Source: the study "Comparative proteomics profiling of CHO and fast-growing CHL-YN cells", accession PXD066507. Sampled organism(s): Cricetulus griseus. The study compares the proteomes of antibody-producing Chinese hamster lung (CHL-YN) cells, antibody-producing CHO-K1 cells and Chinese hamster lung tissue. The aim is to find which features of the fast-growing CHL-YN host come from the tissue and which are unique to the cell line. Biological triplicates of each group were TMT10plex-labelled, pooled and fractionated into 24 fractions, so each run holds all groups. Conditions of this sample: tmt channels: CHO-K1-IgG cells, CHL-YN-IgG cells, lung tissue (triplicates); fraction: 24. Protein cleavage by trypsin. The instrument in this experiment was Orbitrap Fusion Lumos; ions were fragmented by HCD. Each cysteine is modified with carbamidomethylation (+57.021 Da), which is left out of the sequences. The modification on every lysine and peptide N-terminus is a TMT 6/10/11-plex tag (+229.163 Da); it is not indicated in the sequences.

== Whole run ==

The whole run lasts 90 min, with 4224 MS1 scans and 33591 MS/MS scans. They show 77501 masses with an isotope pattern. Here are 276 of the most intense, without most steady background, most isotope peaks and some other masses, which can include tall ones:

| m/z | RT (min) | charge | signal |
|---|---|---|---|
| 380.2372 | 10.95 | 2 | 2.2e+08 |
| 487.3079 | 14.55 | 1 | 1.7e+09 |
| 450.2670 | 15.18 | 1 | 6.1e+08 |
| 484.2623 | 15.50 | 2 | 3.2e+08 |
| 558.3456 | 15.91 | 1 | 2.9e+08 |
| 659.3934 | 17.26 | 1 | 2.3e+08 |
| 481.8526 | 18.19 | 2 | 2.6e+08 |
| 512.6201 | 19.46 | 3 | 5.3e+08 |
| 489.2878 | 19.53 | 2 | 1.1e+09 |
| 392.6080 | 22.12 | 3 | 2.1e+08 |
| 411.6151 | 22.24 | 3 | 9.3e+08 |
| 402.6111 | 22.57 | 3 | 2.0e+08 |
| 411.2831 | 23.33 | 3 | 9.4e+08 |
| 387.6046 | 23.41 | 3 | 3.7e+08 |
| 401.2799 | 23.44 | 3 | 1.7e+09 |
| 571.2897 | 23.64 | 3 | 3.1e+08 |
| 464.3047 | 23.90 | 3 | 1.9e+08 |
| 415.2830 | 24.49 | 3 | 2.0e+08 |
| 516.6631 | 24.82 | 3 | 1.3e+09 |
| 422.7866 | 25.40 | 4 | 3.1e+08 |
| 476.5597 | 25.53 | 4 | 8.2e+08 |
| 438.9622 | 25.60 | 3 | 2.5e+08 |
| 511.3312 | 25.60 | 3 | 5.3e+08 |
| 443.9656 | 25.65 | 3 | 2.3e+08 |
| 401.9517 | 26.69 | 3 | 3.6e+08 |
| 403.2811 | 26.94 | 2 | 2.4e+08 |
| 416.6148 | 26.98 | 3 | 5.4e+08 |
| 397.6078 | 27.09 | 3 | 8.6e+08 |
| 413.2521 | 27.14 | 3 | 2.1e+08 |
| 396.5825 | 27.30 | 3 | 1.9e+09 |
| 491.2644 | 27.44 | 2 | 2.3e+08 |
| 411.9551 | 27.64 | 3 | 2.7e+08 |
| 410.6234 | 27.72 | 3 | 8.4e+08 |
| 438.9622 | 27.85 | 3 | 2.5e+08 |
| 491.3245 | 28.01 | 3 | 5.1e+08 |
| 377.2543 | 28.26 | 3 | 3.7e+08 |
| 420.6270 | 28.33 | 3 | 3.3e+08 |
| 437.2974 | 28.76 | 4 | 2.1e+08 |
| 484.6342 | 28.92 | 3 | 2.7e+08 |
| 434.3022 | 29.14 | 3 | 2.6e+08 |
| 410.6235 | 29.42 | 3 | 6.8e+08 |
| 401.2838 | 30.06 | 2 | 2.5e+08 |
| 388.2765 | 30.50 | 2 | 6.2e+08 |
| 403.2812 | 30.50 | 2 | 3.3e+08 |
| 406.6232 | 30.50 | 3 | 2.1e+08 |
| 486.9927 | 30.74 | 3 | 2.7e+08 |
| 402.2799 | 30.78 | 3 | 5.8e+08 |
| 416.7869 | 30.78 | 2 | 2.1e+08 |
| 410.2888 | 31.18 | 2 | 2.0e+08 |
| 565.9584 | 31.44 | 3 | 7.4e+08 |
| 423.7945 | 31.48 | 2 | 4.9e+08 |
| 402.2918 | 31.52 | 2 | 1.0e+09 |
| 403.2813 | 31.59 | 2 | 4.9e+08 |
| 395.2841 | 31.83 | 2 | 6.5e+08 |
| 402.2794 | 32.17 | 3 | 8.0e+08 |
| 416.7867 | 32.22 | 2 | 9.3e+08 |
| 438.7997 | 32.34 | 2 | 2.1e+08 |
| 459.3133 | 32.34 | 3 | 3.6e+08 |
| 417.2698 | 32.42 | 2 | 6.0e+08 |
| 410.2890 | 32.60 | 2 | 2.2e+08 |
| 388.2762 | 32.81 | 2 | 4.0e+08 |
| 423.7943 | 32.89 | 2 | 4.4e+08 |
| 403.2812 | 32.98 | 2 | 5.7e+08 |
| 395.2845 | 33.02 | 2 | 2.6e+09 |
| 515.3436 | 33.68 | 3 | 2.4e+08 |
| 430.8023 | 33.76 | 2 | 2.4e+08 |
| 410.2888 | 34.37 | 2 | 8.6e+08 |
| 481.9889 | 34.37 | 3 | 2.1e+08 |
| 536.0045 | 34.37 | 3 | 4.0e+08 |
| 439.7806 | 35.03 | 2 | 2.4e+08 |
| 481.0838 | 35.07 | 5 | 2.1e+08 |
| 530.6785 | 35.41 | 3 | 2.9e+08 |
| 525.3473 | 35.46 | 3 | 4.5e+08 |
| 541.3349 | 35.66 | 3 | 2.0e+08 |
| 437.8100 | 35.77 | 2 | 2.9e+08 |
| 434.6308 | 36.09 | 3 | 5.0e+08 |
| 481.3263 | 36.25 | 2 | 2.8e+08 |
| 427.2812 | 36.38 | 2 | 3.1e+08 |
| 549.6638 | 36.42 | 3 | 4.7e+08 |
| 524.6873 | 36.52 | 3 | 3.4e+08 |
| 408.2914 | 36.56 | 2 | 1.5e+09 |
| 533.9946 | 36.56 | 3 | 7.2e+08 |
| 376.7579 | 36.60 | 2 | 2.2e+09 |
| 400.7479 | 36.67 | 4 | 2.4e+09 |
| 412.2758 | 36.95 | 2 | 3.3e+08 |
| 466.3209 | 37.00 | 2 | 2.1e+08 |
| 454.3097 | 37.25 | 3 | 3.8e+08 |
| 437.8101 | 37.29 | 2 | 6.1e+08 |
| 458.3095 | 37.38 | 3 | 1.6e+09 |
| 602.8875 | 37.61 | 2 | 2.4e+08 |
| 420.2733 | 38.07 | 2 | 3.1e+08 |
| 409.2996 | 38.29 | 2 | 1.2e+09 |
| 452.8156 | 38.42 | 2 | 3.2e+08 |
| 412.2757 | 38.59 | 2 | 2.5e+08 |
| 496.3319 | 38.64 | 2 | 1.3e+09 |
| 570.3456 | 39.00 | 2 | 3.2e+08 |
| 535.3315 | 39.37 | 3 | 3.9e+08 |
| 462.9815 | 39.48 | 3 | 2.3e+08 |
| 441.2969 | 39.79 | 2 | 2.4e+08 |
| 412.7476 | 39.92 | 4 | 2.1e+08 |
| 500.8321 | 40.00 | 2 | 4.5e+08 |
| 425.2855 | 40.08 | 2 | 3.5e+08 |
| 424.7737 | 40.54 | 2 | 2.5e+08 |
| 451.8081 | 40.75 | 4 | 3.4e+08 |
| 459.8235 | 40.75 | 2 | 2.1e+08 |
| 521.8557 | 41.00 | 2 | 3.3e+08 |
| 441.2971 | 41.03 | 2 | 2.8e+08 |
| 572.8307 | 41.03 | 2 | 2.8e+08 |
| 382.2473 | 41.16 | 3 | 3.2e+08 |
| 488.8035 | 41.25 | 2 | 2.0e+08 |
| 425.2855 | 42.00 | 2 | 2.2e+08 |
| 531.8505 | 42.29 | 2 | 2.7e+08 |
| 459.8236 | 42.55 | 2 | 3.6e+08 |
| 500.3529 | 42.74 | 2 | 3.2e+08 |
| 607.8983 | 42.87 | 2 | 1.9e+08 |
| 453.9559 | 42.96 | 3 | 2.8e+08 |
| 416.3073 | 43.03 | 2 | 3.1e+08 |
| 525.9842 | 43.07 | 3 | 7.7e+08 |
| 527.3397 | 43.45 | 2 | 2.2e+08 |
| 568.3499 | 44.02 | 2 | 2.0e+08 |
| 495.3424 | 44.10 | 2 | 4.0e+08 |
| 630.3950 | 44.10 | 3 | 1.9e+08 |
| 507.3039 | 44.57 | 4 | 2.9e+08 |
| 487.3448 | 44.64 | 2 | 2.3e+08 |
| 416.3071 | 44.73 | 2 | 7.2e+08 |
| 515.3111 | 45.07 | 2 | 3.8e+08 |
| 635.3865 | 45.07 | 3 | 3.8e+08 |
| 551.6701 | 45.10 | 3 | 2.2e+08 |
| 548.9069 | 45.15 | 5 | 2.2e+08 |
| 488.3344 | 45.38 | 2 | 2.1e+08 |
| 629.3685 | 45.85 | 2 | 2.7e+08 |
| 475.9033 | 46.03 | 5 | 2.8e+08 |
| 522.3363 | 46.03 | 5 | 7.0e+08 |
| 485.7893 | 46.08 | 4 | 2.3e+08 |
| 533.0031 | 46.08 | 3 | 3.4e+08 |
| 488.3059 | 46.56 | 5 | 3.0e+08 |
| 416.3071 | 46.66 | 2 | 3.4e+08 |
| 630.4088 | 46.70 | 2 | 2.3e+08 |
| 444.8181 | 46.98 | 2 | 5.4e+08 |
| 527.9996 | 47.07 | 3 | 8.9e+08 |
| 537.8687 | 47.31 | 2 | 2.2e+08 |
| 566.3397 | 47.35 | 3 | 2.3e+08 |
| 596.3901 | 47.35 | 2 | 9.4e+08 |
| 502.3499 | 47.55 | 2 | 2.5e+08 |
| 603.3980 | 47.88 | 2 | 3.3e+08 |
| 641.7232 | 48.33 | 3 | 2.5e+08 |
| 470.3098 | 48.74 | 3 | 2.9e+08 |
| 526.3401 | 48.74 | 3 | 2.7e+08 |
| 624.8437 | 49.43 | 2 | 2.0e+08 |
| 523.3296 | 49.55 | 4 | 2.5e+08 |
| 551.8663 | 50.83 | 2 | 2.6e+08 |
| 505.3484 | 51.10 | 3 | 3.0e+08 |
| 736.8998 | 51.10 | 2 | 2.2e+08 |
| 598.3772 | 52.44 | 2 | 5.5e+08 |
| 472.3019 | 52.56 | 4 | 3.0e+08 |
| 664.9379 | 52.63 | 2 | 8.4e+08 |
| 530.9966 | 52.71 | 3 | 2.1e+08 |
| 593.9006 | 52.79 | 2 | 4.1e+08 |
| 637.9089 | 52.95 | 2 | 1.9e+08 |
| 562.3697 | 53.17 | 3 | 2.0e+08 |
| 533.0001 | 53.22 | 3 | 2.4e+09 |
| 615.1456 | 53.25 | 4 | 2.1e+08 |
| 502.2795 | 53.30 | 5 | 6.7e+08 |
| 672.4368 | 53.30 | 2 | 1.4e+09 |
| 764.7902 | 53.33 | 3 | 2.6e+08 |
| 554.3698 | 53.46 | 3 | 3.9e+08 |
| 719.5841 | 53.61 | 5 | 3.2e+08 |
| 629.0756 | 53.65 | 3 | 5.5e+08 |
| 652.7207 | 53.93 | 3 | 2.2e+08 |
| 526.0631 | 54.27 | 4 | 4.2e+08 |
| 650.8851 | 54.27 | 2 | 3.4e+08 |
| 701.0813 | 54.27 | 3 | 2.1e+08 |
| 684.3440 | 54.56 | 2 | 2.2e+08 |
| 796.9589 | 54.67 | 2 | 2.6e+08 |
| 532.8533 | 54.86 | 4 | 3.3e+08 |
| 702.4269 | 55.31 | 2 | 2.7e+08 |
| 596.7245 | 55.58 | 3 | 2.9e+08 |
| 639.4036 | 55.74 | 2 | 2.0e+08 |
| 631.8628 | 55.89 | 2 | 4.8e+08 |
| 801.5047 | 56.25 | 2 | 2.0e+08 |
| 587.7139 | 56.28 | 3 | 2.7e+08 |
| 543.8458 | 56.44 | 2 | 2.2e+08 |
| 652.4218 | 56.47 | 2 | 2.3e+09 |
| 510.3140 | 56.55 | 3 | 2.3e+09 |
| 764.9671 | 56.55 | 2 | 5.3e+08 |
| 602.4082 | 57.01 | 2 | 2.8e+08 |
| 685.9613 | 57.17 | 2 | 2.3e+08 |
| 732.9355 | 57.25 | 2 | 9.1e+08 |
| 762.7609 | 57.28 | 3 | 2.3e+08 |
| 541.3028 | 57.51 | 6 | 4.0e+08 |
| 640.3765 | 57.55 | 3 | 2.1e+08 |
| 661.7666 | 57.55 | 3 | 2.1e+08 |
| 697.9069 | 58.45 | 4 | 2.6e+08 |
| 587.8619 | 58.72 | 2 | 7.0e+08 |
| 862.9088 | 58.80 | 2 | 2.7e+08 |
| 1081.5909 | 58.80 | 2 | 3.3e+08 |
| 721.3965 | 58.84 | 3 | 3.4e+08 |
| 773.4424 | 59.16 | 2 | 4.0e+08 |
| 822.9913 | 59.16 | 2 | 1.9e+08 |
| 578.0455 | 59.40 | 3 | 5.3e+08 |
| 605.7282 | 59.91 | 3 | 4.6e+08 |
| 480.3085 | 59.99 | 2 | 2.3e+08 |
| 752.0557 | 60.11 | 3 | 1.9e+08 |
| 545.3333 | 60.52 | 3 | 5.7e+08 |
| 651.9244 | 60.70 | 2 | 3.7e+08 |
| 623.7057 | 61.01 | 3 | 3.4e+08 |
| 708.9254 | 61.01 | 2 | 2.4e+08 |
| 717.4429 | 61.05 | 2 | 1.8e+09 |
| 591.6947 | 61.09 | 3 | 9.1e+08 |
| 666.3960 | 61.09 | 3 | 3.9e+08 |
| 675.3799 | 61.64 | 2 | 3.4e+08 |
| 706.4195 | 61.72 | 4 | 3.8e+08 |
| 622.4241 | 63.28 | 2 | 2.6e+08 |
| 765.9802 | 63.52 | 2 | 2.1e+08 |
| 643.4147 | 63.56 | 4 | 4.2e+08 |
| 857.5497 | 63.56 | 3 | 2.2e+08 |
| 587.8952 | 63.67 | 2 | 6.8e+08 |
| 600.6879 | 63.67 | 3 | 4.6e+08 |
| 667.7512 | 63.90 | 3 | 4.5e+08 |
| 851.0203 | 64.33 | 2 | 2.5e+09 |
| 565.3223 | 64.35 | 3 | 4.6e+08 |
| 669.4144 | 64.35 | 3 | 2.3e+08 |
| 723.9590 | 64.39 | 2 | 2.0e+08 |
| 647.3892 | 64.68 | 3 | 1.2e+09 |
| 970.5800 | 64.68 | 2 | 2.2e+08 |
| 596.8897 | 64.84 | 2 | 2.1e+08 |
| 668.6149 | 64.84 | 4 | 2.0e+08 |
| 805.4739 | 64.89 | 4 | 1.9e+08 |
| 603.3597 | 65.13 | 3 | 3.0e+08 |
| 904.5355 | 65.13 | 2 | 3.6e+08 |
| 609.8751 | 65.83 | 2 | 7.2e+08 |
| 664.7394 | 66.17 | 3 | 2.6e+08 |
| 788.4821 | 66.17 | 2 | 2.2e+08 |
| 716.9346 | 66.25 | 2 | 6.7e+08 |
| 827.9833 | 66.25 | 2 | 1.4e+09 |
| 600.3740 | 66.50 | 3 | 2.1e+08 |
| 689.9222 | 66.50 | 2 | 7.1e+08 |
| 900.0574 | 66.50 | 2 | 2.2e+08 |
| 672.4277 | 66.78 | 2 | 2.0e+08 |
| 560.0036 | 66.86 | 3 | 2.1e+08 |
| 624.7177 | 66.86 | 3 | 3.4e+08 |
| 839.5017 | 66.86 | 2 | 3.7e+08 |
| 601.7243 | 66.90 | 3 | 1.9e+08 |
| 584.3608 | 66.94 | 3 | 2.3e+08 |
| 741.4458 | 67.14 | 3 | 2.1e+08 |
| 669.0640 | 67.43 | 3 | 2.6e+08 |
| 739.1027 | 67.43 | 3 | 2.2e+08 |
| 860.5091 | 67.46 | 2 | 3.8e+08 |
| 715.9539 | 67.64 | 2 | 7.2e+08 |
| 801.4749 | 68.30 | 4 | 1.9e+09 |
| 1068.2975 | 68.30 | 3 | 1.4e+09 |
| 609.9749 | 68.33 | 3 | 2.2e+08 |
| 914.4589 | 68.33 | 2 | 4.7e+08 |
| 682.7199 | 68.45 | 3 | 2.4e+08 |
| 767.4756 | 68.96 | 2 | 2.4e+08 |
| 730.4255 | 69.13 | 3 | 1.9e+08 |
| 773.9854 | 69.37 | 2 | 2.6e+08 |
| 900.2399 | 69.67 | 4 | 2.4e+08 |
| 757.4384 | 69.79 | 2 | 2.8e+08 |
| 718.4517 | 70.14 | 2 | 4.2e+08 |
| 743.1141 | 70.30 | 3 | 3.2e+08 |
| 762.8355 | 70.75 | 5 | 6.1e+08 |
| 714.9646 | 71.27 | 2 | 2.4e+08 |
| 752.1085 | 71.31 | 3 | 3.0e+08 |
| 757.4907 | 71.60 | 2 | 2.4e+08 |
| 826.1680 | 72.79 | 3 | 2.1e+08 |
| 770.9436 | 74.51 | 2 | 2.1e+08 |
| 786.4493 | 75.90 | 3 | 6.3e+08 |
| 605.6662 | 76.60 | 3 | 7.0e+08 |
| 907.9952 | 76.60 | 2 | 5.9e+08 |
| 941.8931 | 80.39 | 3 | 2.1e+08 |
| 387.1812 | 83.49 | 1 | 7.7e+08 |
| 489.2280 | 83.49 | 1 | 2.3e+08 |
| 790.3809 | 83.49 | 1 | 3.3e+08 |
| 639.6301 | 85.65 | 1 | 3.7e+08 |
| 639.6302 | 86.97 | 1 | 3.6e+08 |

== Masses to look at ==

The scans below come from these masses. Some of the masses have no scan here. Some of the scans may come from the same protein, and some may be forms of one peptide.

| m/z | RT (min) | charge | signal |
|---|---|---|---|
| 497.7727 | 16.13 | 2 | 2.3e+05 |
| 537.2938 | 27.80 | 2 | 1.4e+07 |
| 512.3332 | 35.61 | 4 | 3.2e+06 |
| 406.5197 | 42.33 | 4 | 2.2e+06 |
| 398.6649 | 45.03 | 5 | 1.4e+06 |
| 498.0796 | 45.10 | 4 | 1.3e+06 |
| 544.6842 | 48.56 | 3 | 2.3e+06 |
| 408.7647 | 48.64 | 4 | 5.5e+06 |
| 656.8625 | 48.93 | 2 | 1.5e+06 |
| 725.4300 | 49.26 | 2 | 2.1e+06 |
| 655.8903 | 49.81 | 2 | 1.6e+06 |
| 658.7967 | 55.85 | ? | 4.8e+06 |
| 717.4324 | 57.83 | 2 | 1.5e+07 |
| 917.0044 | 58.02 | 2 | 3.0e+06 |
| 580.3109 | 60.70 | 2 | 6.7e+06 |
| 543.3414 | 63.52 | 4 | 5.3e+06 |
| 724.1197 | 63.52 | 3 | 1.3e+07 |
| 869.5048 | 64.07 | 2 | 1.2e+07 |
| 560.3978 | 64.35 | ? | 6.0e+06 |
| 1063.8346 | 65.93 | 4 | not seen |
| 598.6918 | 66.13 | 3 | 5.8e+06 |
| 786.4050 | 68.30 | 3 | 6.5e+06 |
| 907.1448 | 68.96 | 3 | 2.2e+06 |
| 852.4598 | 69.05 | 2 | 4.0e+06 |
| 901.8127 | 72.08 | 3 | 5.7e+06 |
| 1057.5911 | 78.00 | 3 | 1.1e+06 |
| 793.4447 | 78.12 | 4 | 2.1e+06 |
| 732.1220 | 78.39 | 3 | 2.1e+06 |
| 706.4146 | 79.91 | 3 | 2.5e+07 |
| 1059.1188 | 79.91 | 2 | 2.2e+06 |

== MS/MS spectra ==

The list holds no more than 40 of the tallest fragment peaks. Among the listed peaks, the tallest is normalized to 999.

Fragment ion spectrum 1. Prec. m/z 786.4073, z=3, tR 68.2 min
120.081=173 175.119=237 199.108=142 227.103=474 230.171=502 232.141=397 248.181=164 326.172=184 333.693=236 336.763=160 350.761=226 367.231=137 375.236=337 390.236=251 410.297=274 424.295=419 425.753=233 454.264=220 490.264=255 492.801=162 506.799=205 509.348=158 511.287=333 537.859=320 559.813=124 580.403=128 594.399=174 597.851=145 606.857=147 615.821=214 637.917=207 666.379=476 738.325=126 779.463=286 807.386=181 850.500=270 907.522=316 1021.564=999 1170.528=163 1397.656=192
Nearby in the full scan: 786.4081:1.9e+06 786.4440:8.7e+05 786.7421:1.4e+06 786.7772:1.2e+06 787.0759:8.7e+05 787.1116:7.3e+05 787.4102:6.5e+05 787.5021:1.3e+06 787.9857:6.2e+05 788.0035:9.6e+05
Peak assignments:
ion	m/z
y1+ +R	175.119
y2+ +G	232.141
y6+	738.325
b4++	506.799
b6++ +VT	606.857
b6-H2O++	597.851
immonium F	120.081
whole tag	230.171
Top hit: DKYFVTFPYPYMN(+0.98)GR
Conf.: 75%
From: Leucine--tRNA ligase, cytoplasmic (Lars1, A0A9J7JD54), if the peptide is right

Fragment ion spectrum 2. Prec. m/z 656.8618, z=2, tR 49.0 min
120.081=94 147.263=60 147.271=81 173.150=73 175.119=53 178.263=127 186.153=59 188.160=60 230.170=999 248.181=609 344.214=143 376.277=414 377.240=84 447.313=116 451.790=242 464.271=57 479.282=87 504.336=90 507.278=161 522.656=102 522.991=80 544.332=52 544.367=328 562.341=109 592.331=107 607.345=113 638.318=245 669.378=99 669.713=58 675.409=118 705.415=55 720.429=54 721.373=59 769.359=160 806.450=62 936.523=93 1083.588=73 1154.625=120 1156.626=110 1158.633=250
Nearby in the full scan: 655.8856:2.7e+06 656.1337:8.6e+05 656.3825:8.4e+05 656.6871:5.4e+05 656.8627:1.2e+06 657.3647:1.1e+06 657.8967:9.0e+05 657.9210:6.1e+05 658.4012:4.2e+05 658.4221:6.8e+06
Peak assignments:
ion	m/z
y1+ +K	376.277
y2+ +A	447.313
y3+ +P	544.367
y4+ +M	675.409
y5+ +M	806.450
b1+ +N	344.214
b2+ +Y	507.278
b3+ +M	638.318
b4+ +M	769.359
a2+	479.282
whole tag	230.170
Top hit: NYMMPAK
Conf.: 99%
From: Leucine--tRNA ligase, cytoplasmic (Lars1, A0A9J7JD54)
Probable co-eluting peptide: FSQICAK [z=2] - b2+ 464.271, b3+ 592.331, y3+ 607.345, b4+ 705.415, y4+ 720.429

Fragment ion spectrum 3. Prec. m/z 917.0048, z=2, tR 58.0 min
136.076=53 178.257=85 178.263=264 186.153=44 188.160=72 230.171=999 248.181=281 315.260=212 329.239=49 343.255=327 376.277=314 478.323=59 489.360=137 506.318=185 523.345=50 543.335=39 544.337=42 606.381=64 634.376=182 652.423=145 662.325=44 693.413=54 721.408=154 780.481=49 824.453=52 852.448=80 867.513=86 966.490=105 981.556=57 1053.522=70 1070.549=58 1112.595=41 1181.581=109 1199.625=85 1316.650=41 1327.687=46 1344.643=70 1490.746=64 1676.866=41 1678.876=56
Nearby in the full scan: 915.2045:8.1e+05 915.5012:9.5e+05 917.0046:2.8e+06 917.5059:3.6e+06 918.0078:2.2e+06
Peak assignments:
ion	m/z
y1+ +K	376.277
y2+ +L	489.360
y3+ +Y	652.423
y4+ +Q	780.481
y5+ +S	867.513
y6+ +N	981.556
y7+ +M	1112.595
y8+ +S	1199.625
y9+ +Q	1327.687
y10+ +Y	1490.746
b1+ +L	343.255
b2+ +Y	506.318
b3+ +Q	634.376
b4+ +S	721.408
b5+ +M	852.448
b6+ +N	966.490
b7+ +S	1053.522
b8+ +Q	1181.581
b9+ +Y	1344.643
a1+	315.260
a2+	478.323
a3+	606.381
a4+	693.413
a5+	824.453
a9+	1316.650
immonium Y	136.076
whole tag	230.171
Top hit: LYQSMNSQYLK
Conf.: 99%
From: Carboxypeptidase (Ctsa, A0A8C2MCT4)

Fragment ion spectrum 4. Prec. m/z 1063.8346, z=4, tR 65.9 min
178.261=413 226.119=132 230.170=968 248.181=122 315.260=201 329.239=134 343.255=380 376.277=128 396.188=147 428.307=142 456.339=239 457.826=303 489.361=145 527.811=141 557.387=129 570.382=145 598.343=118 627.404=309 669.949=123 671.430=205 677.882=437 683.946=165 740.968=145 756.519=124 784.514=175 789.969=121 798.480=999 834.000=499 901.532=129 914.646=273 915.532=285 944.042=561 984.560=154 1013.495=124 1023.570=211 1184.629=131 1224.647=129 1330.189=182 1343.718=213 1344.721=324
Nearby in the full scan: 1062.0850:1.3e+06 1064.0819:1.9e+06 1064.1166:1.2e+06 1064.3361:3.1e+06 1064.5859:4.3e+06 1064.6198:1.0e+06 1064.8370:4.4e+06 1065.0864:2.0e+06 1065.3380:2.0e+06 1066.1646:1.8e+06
Peak assignments: none made
Top hit: unassigned

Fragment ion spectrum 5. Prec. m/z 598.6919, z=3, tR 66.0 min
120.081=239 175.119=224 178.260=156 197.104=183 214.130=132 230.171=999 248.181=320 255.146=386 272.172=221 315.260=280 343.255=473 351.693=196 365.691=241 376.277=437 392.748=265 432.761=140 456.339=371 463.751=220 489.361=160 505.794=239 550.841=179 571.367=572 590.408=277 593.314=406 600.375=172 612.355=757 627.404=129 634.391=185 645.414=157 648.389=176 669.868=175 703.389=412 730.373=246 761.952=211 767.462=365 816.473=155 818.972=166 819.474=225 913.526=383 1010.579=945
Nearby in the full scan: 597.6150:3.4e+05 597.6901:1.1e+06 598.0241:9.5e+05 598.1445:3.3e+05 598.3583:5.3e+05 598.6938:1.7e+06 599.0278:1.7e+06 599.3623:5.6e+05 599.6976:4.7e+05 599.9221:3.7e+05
Peak assignments:
ion	m/z
y1+ +K	376.277
y2+ +I	489.361
y3+ +T	590.408
b3+ +EFS	593.314
b4+ +H	730.373
b4++	365.691
b6-H2O++	463.751
immonium F	120.081
whole tag	230.171
Top hit: EFSHITFLTIK
Conf.: 98%
From: Carboxypeptidase (Ctsa, A0A8C2MCT4)

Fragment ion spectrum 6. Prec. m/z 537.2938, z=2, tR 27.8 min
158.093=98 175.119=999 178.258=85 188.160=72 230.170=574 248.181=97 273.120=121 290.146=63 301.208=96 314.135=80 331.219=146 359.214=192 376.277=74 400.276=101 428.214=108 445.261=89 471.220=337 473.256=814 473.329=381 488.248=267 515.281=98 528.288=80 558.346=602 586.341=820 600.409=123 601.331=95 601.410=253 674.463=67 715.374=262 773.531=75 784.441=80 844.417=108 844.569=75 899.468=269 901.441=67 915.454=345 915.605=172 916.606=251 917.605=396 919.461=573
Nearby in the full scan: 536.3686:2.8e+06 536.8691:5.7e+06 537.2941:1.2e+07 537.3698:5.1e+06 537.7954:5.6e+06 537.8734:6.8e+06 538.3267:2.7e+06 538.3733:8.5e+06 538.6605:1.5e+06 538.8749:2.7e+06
Peak assignments:
ion	m/z
y1+ +R	175.119
y2+ +D	290.146
y4+ +PT	488.248
y5+ +I	601.331
y6+ +N	715.374
b1+ +E	359.214
b2+ +N	473.256
b3+ +I	586.341
b5+ +PT	784.441
b6+ +D	899.468
y1-NH3+	158.093
y2-NH3+	273.120
y4-NH3+	471.220
a1+	331.219
a2+	445.261
a3+	558.346
p-H2O++	528.288
internal PTD	314.135
whole tag	230.170
Top hit: ENIPTDR
Conf.: 99%
From: Pre-mRNA-processing factor 6 (LOC100767706, A0A8C2MW44)

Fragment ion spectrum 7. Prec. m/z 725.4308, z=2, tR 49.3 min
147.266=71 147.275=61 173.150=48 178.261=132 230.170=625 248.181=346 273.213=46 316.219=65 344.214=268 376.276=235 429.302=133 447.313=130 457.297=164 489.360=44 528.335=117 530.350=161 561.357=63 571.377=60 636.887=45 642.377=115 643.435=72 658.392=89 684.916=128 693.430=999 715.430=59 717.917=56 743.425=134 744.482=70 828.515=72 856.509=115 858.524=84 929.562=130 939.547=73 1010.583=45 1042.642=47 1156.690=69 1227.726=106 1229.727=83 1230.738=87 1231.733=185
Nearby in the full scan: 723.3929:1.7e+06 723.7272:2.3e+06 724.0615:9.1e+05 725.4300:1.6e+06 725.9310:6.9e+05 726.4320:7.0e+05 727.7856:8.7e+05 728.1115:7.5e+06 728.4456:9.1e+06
Peak assignments:
ion	m/z
y1+ +K	376.276
y2+ +A	447.313
b1+ +N	344.214
b2+ +I	457.297
b3+ +A	528.335
b4+ +N	642.377
b5+ +T	743.425
b6+ +L	856.509
y3-CH4SO+	530.350
y4-CH4SO+	643.435
y5-CH4SO+	744.482
y6-CH4SO+	858.524
y7-CH4SO+	929.562
y8-CH4SO+	1042.642
b7-CH4SO+	939.547
b8-CH4SO+	1010.583
a1+	316.219
a2+	429.302
a5+	715.430
a6+	828.515
p-CH4SO++	693.430
whole tag	230.170
Top hit: NIANTLM(+15.99)AK
Conf.: 99%
From: Pre-mRNA-processing factor 6 (LOC100767706, A0A8C2MW44)

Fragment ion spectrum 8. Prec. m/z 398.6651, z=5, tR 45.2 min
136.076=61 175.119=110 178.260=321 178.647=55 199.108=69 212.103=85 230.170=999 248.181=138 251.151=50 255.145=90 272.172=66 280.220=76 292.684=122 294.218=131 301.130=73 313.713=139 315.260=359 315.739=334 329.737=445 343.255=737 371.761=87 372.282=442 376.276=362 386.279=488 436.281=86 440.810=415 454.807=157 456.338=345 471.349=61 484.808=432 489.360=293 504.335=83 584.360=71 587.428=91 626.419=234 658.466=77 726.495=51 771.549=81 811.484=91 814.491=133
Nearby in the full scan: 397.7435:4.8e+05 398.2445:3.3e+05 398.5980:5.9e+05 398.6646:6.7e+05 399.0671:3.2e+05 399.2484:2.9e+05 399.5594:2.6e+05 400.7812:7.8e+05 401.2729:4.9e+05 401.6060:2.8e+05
Peak assignments:
ion	m/z
y1+ +R	175.119
y2+ +P	272.172
y4++ +KL	371.761
y5++ +E	436.281
y6++ +P	484.808
b1+ +K	587.428
b1++	294.218
b2+ +A	658.466
b2++	329.737
b3+ +L	771.549
b3++	386.279
b4++ +H	454.807
y2-NH3+	255.145
internal PEK	584.360
whole tag	230.170
Top hit: KALHIPEKLPR
Conf.: 99%
From: Carboxypeptidase (Ctsa, A0A8C2MCT4)

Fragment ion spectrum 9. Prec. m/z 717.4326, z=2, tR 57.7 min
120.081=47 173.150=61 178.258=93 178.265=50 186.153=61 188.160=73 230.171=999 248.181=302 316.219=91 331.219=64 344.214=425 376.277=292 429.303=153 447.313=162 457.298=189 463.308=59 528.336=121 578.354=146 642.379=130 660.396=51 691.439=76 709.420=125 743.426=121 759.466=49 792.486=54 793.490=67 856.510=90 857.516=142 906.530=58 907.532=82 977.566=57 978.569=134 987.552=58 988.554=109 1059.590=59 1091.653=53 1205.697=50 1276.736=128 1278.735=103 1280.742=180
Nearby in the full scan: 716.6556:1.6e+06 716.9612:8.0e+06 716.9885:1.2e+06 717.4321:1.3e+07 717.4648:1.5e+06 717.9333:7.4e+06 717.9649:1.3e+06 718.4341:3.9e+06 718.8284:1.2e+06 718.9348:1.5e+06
Relative to scan 7, this peptide measures about 16.00 Da lighter. Recurring here: scan 7's b1+, b2+, b3+, b4+, b5+, b6+, y1+ and y2+.
Peak assignments:
ion	m/z
y1+ +K	376.277
y2+ +A	447.313
y3+ +M	578.354
y4+ +L	691.439
y5+ +T	792.486
y6+ +N	906.530
y7+ +A	977.566
b1+ +N	344.214
b2+ +I	457.298
b3+ +A	528.336
b4+ +N	642.379
b5+ +T	743.426
b6+ +L	856.510
b7+ +M	987.552
a1+	316.219
a2+	429.303
whole tag	230.171
Top hit: NIANTLMAK
Conf.: 99%
From: Pre-mRNA-processing factor 6 (LOC100767706, A0A8C2MW44)

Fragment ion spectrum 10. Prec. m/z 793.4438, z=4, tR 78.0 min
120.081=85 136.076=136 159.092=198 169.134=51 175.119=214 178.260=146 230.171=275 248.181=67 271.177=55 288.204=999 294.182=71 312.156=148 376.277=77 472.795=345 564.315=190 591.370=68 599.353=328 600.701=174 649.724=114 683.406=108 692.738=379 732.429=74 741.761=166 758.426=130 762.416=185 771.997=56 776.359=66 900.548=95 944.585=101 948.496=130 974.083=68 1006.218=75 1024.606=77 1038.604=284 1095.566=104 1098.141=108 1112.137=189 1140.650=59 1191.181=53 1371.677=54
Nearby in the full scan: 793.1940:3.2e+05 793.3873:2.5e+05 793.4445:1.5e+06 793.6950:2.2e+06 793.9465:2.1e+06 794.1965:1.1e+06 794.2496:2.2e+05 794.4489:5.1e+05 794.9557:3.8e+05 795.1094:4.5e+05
Peak assignments:
ion	m/z
y1+ +R	175.119
y2+ +L	288.204
y5+ +PVD	599.353
y6+ +Y	762.416
y7+ +W	948.496
y8+ +F	1095.566
y10+ +FE	1371.677
b4+	944.585
b4++	472.795
b7++ +QLK	771.997
b9++ +QE	900.548
b9+++	600.701
b10++ +F	974.083
b10+++	649.724
b11++ +E	1038.604
b11+++	692.738
b12++ +F	1112.137
b12+++	741.761
y2-NH3+	271.177
internal PVD	312.156
immonium F	120.081
immonium Y	136.076
immonium W	159.092
whole tag	230.171
Top hit: EKLDQLKQEFEFWYPVDLR
Conf.: 99%
From: Leucine--tRNA ligase, cytoplasmic (Lars1, A0A9J7JD54)

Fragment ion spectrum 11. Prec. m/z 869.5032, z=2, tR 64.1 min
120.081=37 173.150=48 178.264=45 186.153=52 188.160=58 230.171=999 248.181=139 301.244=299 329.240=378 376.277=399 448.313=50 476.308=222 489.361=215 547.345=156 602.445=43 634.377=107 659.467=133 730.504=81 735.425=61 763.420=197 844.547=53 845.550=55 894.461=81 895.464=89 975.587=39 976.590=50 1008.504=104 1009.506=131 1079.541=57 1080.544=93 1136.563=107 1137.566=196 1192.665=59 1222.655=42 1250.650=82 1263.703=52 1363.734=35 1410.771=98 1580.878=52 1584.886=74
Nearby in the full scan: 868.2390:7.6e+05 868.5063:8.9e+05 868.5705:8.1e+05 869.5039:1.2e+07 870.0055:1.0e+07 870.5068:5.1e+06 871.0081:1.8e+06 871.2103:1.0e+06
Peak assignments:
ion	m/z
y1+ +K	376.277
y2+ +I	489.361
y3+ +I	602.445
y4+ +G	659.467
y5+ +A	730.504
y6+ +N	844.547
y7+ +M	975.587
b1+ +V	329.240
b2+ +F	476.308
b3+ +A	547.345
b4+ +S	634.377
b5+ +E	763.420
b6+ +M	894.461
b7+ +N	1008.504
b8+ +A	1079.541
b9+ +G	1136.563
a1+	301.244
a2+	448.313
a5+	735.425
immonium F	120.081
whole tag	230.171
y6+ isotope	845.550
b6+ isotope	895.464
b7+ isotope	1009.506
Top hit: VFASEMNAGIIK
Conf.: 99%
From: Leucine--tRNA ligase, cytoplasmic (Lars1, A0A9J7JD54)

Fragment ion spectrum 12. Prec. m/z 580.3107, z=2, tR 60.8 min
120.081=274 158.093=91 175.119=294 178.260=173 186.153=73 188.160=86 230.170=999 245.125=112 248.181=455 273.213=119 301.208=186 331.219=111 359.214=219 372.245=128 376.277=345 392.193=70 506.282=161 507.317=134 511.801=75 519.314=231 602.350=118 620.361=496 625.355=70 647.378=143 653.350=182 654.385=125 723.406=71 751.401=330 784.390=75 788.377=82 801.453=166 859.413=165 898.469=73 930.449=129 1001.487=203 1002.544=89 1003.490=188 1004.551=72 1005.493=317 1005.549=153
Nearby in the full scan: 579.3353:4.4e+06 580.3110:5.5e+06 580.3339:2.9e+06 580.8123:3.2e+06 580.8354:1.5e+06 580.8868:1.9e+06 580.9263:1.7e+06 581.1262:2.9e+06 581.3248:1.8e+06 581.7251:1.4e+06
Peak assignments:
ion	m/z
y1+ +R	175.119
y6+	788.377
y7+ +A	859.413
b1+ +A	301.208
b2+ +A	372.245
b3+ +F	519.314
b4+ +T	620.361
b5+ +M	751.401
b6+ +F	898.469
y1-NH3+	158.093
y2-NH3+	245.125
y3-NH3+	392.193
b4-H2O+	602.350
a1+	273.213
a5+	723.406
immonium F	120.081
whole tag	230.170
Top hit: AAFTMFSR
Conf.: 99%
From: Carboxypeptidase (Ctsa, A0A8C2MCT4)

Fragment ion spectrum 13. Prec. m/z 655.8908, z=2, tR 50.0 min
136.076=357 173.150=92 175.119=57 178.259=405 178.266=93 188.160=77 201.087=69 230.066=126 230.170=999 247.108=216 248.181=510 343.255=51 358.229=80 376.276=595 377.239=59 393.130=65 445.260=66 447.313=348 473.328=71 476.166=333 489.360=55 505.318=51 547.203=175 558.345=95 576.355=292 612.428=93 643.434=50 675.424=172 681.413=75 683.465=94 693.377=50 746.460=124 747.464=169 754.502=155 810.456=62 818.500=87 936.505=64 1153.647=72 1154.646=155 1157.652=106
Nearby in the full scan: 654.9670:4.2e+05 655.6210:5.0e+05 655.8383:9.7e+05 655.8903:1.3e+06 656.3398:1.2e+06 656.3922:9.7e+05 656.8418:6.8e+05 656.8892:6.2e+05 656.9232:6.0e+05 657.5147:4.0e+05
Peak assignments:
ion	m/z
y1+ +K	376.276
y2+ +E	505.318
b1+ +F	377.239
b4+ +SQT	693.377
whole tag	230.170
Top hit: FSQTLEK
Conf.: 90%
From: Isocitrate dehydrogenase [NADP] (Idh2, G3IHC0)

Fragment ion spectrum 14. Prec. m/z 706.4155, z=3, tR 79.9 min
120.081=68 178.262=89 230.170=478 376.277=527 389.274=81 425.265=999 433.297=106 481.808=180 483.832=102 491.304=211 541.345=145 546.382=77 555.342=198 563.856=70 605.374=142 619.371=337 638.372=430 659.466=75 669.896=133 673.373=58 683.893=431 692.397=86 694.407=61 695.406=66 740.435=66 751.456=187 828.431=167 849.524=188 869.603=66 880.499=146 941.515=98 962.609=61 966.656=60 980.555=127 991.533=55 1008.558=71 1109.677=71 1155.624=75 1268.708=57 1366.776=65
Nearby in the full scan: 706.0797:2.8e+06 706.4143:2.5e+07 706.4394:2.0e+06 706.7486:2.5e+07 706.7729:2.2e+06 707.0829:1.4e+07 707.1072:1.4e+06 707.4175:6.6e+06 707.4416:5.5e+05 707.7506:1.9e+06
Peak assignments:
ion	m/z
y1+ +K	376.277
y2+ +D	491.304
y3+ +F	638.372
y4+ +I	751.456
y5+ +E	880.499
y6+ +Q	1008.558
y7+ +F	1155.624
y8+ +I	1268.708
b3+ +FKD	849.524
b3++	425.265
b4+ +I	962.609
b4++	481.808
b5+ +F	1109.677
b5++	555.342
b6++ +Q	619.371
b7+ +E	1366.776
b7++	683.893
b8++ +I	740.435
y6-NH3+	991.533
immonium F	120.081
whole tag	230.170
Top hit: FKDIFQEIFDK
Conf.: 99%
From: Isocitrate dehydrogenase [NADP] (Idh2, G3IHC0)

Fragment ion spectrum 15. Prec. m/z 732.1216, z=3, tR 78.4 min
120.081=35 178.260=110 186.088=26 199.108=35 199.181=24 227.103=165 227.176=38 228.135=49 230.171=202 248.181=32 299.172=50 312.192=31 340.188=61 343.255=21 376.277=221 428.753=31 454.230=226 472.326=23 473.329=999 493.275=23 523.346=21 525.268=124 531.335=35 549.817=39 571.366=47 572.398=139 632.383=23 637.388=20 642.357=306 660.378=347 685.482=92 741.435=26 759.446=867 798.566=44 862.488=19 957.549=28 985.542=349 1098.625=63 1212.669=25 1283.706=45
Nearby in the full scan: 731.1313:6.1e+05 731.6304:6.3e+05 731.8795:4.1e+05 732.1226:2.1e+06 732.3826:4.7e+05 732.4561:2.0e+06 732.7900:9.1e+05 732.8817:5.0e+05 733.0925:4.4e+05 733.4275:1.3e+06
Peak assignments:
ion	m/z
y1+ +K	376.277
y2+ +P	473.329
y3+ +V	572.398
y4+ +L	685.482
y5+ +L	798.566
b3+ +TSL	531.335
b4+ +E	660.378
b5+ +V	759.446
b7+ +PE	985.542
b8+ +I	1098.625
b9+ +N	1212.669
b10+ +A	1283.706
b5-H2O+	741.435
a4+	632.383
a7+	957.549
internal NA	186.088
internal PE-CO	199.108
internal LL-CO	199.181
internal PE	227.103
internal LL	227.176
internal IN	228.135
internal INA	299.172
internal PEI	340.188
internal PEIN	454.230
internal PEINA	525.268
whole tag	230.171
Top hit: TSLEVPEINALLLVPK
Conf.: 99%
From: THO complex subunit 6 homolog (Thoc6, G3I021)

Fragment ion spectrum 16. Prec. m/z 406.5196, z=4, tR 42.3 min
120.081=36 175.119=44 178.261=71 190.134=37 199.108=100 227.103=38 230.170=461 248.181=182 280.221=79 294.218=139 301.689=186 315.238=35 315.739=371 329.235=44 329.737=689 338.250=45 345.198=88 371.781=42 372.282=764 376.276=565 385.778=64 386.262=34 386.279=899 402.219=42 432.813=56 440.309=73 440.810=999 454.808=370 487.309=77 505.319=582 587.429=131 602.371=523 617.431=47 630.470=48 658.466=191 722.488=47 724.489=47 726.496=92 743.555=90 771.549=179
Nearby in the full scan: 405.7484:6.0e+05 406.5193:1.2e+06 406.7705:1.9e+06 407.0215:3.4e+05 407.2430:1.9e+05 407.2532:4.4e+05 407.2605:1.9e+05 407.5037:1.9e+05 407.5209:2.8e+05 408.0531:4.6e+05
Against scan 8, the neutral mass is about 366.24 Da lighter. Recurring here: scan 8's b1+, b1++, b2+, b2++, b3+, b3++ and b4++. Moved by the same mass, divided by the ion's charge: that scan's y6++ to 301.689 (y3++ here).
Peak assignments:
ion	m/z
y1+ +K	376.276
y2+ +E	505.319
y3+ +P	602.371
y3++	301.689
b1+ +K	587.429
b1++	294.218
b2+ +A	658.466
b2++	329.737
b3+ +L	771.549
b3++	386.279
b4++ +H	454.808
y2-H2O+	487.309
a2+	630.470
a3+	743.555
internal PE-CO	199.108
internal PE	227.103
whole tag	230.170
Top hit: KALHIPEK
Conf.: 99%
From: Carboxypeptidase (Ctsa, A0A8C2MCT4)

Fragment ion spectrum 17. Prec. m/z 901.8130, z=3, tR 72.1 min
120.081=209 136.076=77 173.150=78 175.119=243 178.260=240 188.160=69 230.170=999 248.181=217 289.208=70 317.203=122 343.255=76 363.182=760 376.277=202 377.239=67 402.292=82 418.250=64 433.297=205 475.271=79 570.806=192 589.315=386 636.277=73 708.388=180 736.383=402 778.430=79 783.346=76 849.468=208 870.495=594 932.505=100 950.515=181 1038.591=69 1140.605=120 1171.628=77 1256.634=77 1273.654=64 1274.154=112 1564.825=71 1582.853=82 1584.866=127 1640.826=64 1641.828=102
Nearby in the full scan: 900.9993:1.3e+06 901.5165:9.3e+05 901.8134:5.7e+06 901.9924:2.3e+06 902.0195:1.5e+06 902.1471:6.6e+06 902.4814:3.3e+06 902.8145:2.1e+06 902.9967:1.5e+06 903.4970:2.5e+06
Peak assignments:
ion	m/z
y1+ +R	175.119
y3+ +GM	363.182
y6+ +SAD	636.277
y7+ +F	783.346
y8+ +K	1140.605
y8++	570.806
y13+	1640.826
b1+ +S	317.203
b2+ +T	418.250
b3+ +G	475.271
b4+ +N	589.315
b5+ +F	736.383
b6+ +L	849.468
b7+ +T	950.515
b7-H2O+	932.505
b20-NH3++	1256.634
a1+	289.208
a5+	708.388
immonium F	120.081
whole tag	230.170
y13+ isotope	1641.828
Top hit: STGNFLTLSQAVDKFSADGMR
Conf.: 99%
From: Leucine--tRNA ligase, cytoplasmic (Lars1, A0A9J7JD54)

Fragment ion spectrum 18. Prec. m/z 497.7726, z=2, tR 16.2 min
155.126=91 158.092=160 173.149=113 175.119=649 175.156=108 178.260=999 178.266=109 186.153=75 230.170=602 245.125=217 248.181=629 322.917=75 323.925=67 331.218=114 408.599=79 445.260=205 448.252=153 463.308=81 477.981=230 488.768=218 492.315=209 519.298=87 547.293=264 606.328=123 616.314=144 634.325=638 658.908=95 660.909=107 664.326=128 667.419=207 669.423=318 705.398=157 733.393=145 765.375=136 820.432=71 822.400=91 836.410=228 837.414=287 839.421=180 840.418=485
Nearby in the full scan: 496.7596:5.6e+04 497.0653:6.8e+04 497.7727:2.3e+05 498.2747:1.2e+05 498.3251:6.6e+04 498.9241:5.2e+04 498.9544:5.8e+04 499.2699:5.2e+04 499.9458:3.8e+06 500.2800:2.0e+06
Peak assignments:
ion	m/z
y1+ +R	175.119
y4+ +SVS	448.252
y6+ +SE	664.326
b1+ +T	331.218
b3+ +SE	547.293
b4+ +S	634.325
b5+ +V	733.393
b6+ +S	820.432
y1-NH3+	158.092
y2-NH3+	245.125
b4-H2O+	616.314
a3+	519.298
a4+	606.328
a5+	705.398
p-H2O++	488.768
whole tag	230.170
Top hit: TSESVSR
Conf.: 95%
From: Cytoskeleton-associated protein 2 (I79_010080, G3HHJ3)

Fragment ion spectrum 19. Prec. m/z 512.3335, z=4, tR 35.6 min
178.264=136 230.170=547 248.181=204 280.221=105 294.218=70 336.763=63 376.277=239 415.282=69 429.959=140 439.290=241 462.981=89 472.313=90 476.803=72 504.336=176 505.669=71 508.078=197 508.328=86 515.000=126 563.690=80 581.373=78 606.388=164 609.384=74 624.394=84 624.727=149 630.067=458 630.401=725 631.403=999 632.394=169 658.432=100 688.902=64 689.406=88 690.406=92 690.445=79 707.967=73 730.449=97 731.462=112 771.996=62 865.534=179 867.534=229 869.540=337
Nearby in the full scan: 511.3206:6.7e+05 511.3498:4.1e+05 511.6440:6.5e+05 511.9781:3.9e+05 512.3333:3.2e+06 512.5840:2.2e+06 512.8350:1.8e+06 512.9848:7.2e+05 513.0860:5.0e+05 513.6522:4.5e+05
Peak assignments:
ion	m/z
y1+ +K	376.277
y2+ +Q	504.336
y3+ +Q	632.394
y4+ +V	731.462
y6++ +KE	609.384
y8++ +IE	730.449
b1++ +K	294.218
b3++ +IE	415.282
b5++ +KE	658.432
b5+++	439.290
b6++ +V	707.967
b6+++	472.313
b7++ +Q	771.996
b7+++	515.000
p-NH3++++	508.078
whole tag	230.170
p-NH3++++ isotope	508.328
Top hit: KIEKEVQQK
Conf.: 99%
From: Leucine--tRNA ligase, cytoplasmic (Lars1, A0A9J7JD54)

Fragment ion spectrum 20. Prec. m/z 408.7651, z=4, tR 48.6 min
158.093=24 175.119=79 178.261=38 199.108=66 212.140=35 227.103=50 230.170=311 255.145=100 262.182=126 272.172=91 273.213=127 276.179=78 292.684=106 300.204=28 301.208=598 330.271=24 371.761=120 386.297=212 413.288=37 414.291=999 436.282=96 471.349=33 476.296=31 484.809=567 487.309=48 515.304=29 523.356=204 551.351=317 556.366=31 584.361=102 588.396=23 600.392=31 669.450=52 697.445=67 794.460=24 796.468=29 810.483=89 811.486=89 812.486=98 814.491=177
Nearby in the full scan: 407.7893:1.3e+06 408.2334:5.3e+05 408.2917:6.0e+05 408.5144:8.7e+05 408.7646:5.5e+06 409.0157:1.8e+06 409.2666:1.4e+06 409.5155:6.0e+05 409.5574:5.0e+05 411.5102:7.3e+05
Relative to scan 8, the neutral mass is about 357.26 Da lighter. Shared peaks include scan 8's y1+, y2+, y4++, y5++ and y6++. Moved by the same mass, divided by the ion's charge: that scan's b2+ to 301.208 (b1+ here), b3+ to 414.291 (b2+ here), b4++ to 276.179 (b3++ here).
Peak assignments:
ion	m/z
y1+ +R	175.119
y2+ +P	272.172
y4++ +KL	371.761
y5++ +E	436.282
y6++ +P	484.809
b1+ +A	301.208
b2+ +L	414.291
b3+ +H	551.351
b3++	276.179
y1-NH3+	158.093
y2-NH3+	255.145
y6-NH3++	476.296
a1+	273.213
a2+	386.297
a3+	523.356
internal PE-CO	199.108
internal PE	227.103
internal KL	471.349
internal EK	487.309
internal PEK	584.361
internal EKL	600.392
internal IPEK	697.445
whole tag	230.170
Top hit: ALHIPEKLPR
Conf.: 99%
From: Carboxypeptidase (Ctsa, A0A8C2MCT4)

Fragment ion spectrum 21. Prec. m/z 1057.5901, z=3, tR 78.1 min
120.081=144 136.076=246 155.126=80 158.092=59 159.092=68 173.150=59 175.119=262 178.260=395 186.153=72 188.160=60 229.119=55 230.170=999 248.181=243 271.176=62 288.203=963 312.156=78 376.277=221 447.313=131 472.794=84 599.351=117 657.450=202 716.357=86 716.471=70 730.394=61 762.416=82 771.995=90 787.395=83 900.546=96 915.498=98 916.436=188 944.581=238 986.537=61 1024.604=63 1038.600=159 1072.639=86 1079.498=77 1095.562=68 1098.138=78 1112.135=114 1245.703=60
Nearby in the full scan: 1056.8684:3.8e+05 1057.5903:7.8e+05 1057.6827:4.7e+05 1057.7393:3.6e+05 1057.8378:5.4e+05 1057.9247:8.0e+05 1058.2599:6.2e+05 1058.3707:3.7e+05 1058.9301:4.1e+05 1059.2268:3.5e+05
Same neutral mass as scan 10, in a different charge state and at about the same time. Shared peaks include scan 10's b9++, b11++, b12++, y1+, y2+, y5+, y6+ and y8+.
Peak assignments:
ion	m/z
y1+ +R	175.119
y2+ +L	288.203
y5+ +PVD	599.351
y6+ +Y	762.416
y8+ +FW	1095.562
b2+ +EK	716.471
b4+ +LD	944.581
b4++	472.794
b5+ +Q	1072.639
b7++ +LK	771.995
b9++ +QE	900.546
b11++ +FE	1038.600
b12++ +F	1112.135
y1-NH3+	158.092
y2-NH3+	271.176
internal LD	229.119
internal PVD	312.156
immonium F	120.081
immonium Y	136.076
immonium W	159.092
whole tag	230.170
Top hit: EKLDQLKQEFEFWYPVDLR
Conf.: 99%
From: Leucine--tRNA ligase, cytoplasmic (Lars1, A0A9J7JD54)

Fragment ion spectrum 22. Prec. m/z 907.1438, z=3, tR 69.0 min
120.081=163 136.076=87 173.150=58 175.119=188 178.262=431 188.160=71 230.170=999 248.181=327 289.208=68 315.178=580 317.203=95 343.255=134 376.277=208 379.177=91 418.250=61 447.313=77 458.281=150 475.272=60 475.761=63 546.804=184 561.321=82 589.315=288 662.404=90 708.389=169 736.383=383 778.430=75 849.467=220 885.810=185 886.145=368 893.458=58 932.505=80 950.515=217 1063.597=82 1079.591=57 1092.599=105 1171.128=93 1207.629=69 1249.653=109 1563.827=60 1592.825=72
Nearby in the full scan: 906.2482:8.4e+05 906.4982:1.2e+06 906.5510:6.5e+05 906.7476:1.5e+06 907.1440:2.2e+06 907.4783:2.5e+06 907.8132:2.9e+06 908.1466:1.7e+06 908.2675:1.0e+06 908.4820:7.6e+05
Compared with scan 17, this peptide measures about 15.99 Da heavier. Recurring here: that scan's b1+, b2+, b3+, b4+, b5+, b6+, b7+ and y1+. Moved by the same mass: that scan's y3+ to 379.177.
Peak assignments:
ion	m/z
y1+ +R	175.119
y3+ +GM(+15.99)	379.177
b1+ +S	317.203
b2+ +T	418.250
b3+ +G	475.272
b4+ +N	589.315
b5+ +F	736.383
b6+ +L	849.467
b7+ +T	950.515
b8+ +L	1063.597
b13+	1563.827
b18++	1171.128
y3-CH4SO+	315.178
y8-CH4SO+	1092.599
y9-CH4SO+	1207.629
y13-CH4SO+	1592.825
b7-H2O+	932.505
a1+	289.208
a4+	561.321
a5+	708.389
p-CH4SO+++	885.810
immonium F	120.081
whole tag	230.170
p-CH4SO+++ isotope	886.145
Top hit: STGNFLTLSQAVDKFSADGM(+15.99)R
Conf.: 99%
From: Leucine--tRNA ligase, cytoplasmic (Lars1, A0A9J7JD54)

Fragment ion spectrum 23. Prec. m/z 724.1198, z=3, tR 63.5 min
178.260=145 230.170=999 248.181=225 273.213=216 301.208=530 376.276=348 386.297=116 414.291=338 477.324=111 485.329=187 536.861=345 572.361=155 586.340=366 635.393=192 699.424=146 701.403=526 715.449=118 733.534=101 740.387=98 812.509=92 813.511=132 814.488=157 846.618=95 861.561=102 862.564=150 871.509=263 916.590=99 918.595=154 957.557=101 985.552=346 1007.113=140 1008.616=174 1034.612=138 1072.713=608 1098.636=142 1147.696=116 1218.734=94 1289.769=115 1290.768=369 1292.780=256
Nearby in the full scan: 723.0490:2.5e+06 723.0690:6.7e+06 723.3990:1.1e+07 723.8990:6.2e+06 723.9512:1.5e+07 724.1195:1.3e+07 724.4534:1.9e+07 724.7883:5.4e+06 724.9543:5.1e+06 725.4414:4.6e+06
Peak assignments:
ion	m/z
y1+ +K	376.276
y2+ +K	733.534
y3+ +L	846.618
y5+ +PE	1072.713
y5++	536.861
b1+ +A	301.208
b2+ +I	414.291
b3+ +A	485.329
b4+ +S	572.361
b5+ +E	701.403
b6+ +L	814.488
b7+ +G	871.509
b8+ +N	985.552
b9+ +L	1098.636
a1+	273.213
a2+	386.297
a8+	957.557
whole tag	230.170
Top hit: AIASELGNLPELKK
Conf.: 99%
From: Leucine--tRNA ligase, cytoplasmic (Lars1, A0A9J7JD54)
Probable co-eluting peptide: ALGDLISATK [z=2] - y2+ 477.324, b4+ 586.340, y4+ 635.393, b5+ 699.424, b6+ 812.509, y6+ 861.561

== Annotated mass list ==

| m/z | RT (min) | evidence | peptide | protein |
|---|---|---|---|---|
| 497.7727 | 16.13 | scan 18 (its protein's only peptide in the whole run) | TSESVSR | Cytoskeleton-associated protein 2 (G3HHJ3) (rests on one peptide) |
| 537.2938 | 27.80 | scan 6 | ENIPTDR | Pre-mRNA-processing factor 6 (A0A8C2MW44) |
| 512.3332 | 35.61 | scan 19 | KIEKEVQQK | Lars1 |
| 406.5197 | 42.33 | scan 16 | KALHIPEK | Ctsa |
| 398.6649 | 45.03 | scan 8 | KALHIPEKLPR | Ctsa |
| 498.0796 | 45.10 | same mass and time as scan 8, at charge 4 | KALHIPEKLPR | Ctsa |
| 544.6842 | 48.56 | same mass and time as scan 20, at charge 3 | ALHIPEKLPR | Ctsa |
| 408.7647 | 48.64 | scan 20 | ALHIPEKLPR | Ctsa |
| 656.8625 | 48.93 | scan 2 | NYMMPAK | Lars1 |
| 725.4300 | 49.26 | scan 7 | NIANTLM(+15.99)AK | Pre-mRNA-processing factor 6 (A0A8C2MW44) |
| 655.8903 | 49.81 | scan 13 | FSQTLEK | Idh2 |
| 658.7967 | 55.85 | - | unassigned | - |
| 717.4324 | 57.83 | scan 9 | NIANTLMAK | Pre-mRNA-processing factor 6 (A0A8C2MW44) |
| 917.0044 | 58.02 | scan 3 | LYQSMNSQYLK | Ctsa |
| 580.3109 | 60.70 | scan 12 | AAFTMFSR | Ctsa |
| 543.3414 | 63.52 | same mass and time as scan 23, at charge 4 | AIASELGNLPELKK | Lars1 |
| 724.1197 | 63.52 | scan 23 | AIASELGNLPELKK | Lars1 |
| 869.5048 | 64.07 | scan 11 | VFASEMNAGIIK | Lars1 |
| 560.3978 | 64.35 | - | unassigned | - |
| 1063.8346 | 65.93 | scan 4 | unassigned | - |
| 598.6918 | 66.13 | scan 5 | EFSHITFLTIK | Ctsa |
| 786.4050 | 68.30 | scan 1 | DKYFVTFPYPYMN(+0.98)GR (uncertain) | Lars1, if the peptide is right |
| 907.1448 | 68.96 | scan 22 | STGNFLTLSQAVDKFSADGM(+15.99)R | Lars1 |
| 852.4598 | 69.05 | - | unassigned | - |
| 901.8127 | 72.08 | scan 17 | STGNFLTLSQAVDKFSADGMR | Lars1 |
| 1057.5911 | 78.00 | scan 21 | EKLDQLKQEFEFWYPVDLR | Lars1 |
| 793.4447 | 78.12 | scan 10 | EKLDQLKQEFEFWYPVDLR | Lars1 |
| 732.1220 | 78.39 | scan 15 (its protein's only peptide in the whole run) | TSLEVPEINALLLVPK | Thoc6 (rests on one peptide) |
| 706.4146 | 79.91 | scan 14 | FKDIFQEIFDK | Idh2 |
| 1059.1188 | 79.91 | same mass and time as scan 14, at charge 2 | FKDIFQEIFDK | Idh2 |

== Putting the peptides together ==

- Scans 2, 10, 11, 17, 19, 21, 22 and 23: 6 peptides of Leucine--tRNA ligase, cytoplasmic (Lars1, A0A9J7JD54). These scans cover residues 15-23, 655-673, 722-742, 798-809, 917-923 and 973-986 of its 1178 residues. Scan 1 may belong here too.
- Scans 3, 5, 8, 12, 16 and 20: 6 peptides of Carboxypeptidase (Ctsa, A0A8C2MCT4). These scans cover residues 361-371, 386-396, 456-466 and 479-486 of its 493 residues.
- Scans 6, 7 and 9: 2 peptides of Pre-mRNA-processing factor 6 (LOC100767706, A0A8C2MW44). These scans cover residues 458-464 and 794-802 of its 941 residues.
- Scans 13 and 14: 2 peptides of Isocitrate dehydrogenase [NADP] (Idh2, G3IHC0). These scans cover residues 262-272 and 394-400 of its 452 residues.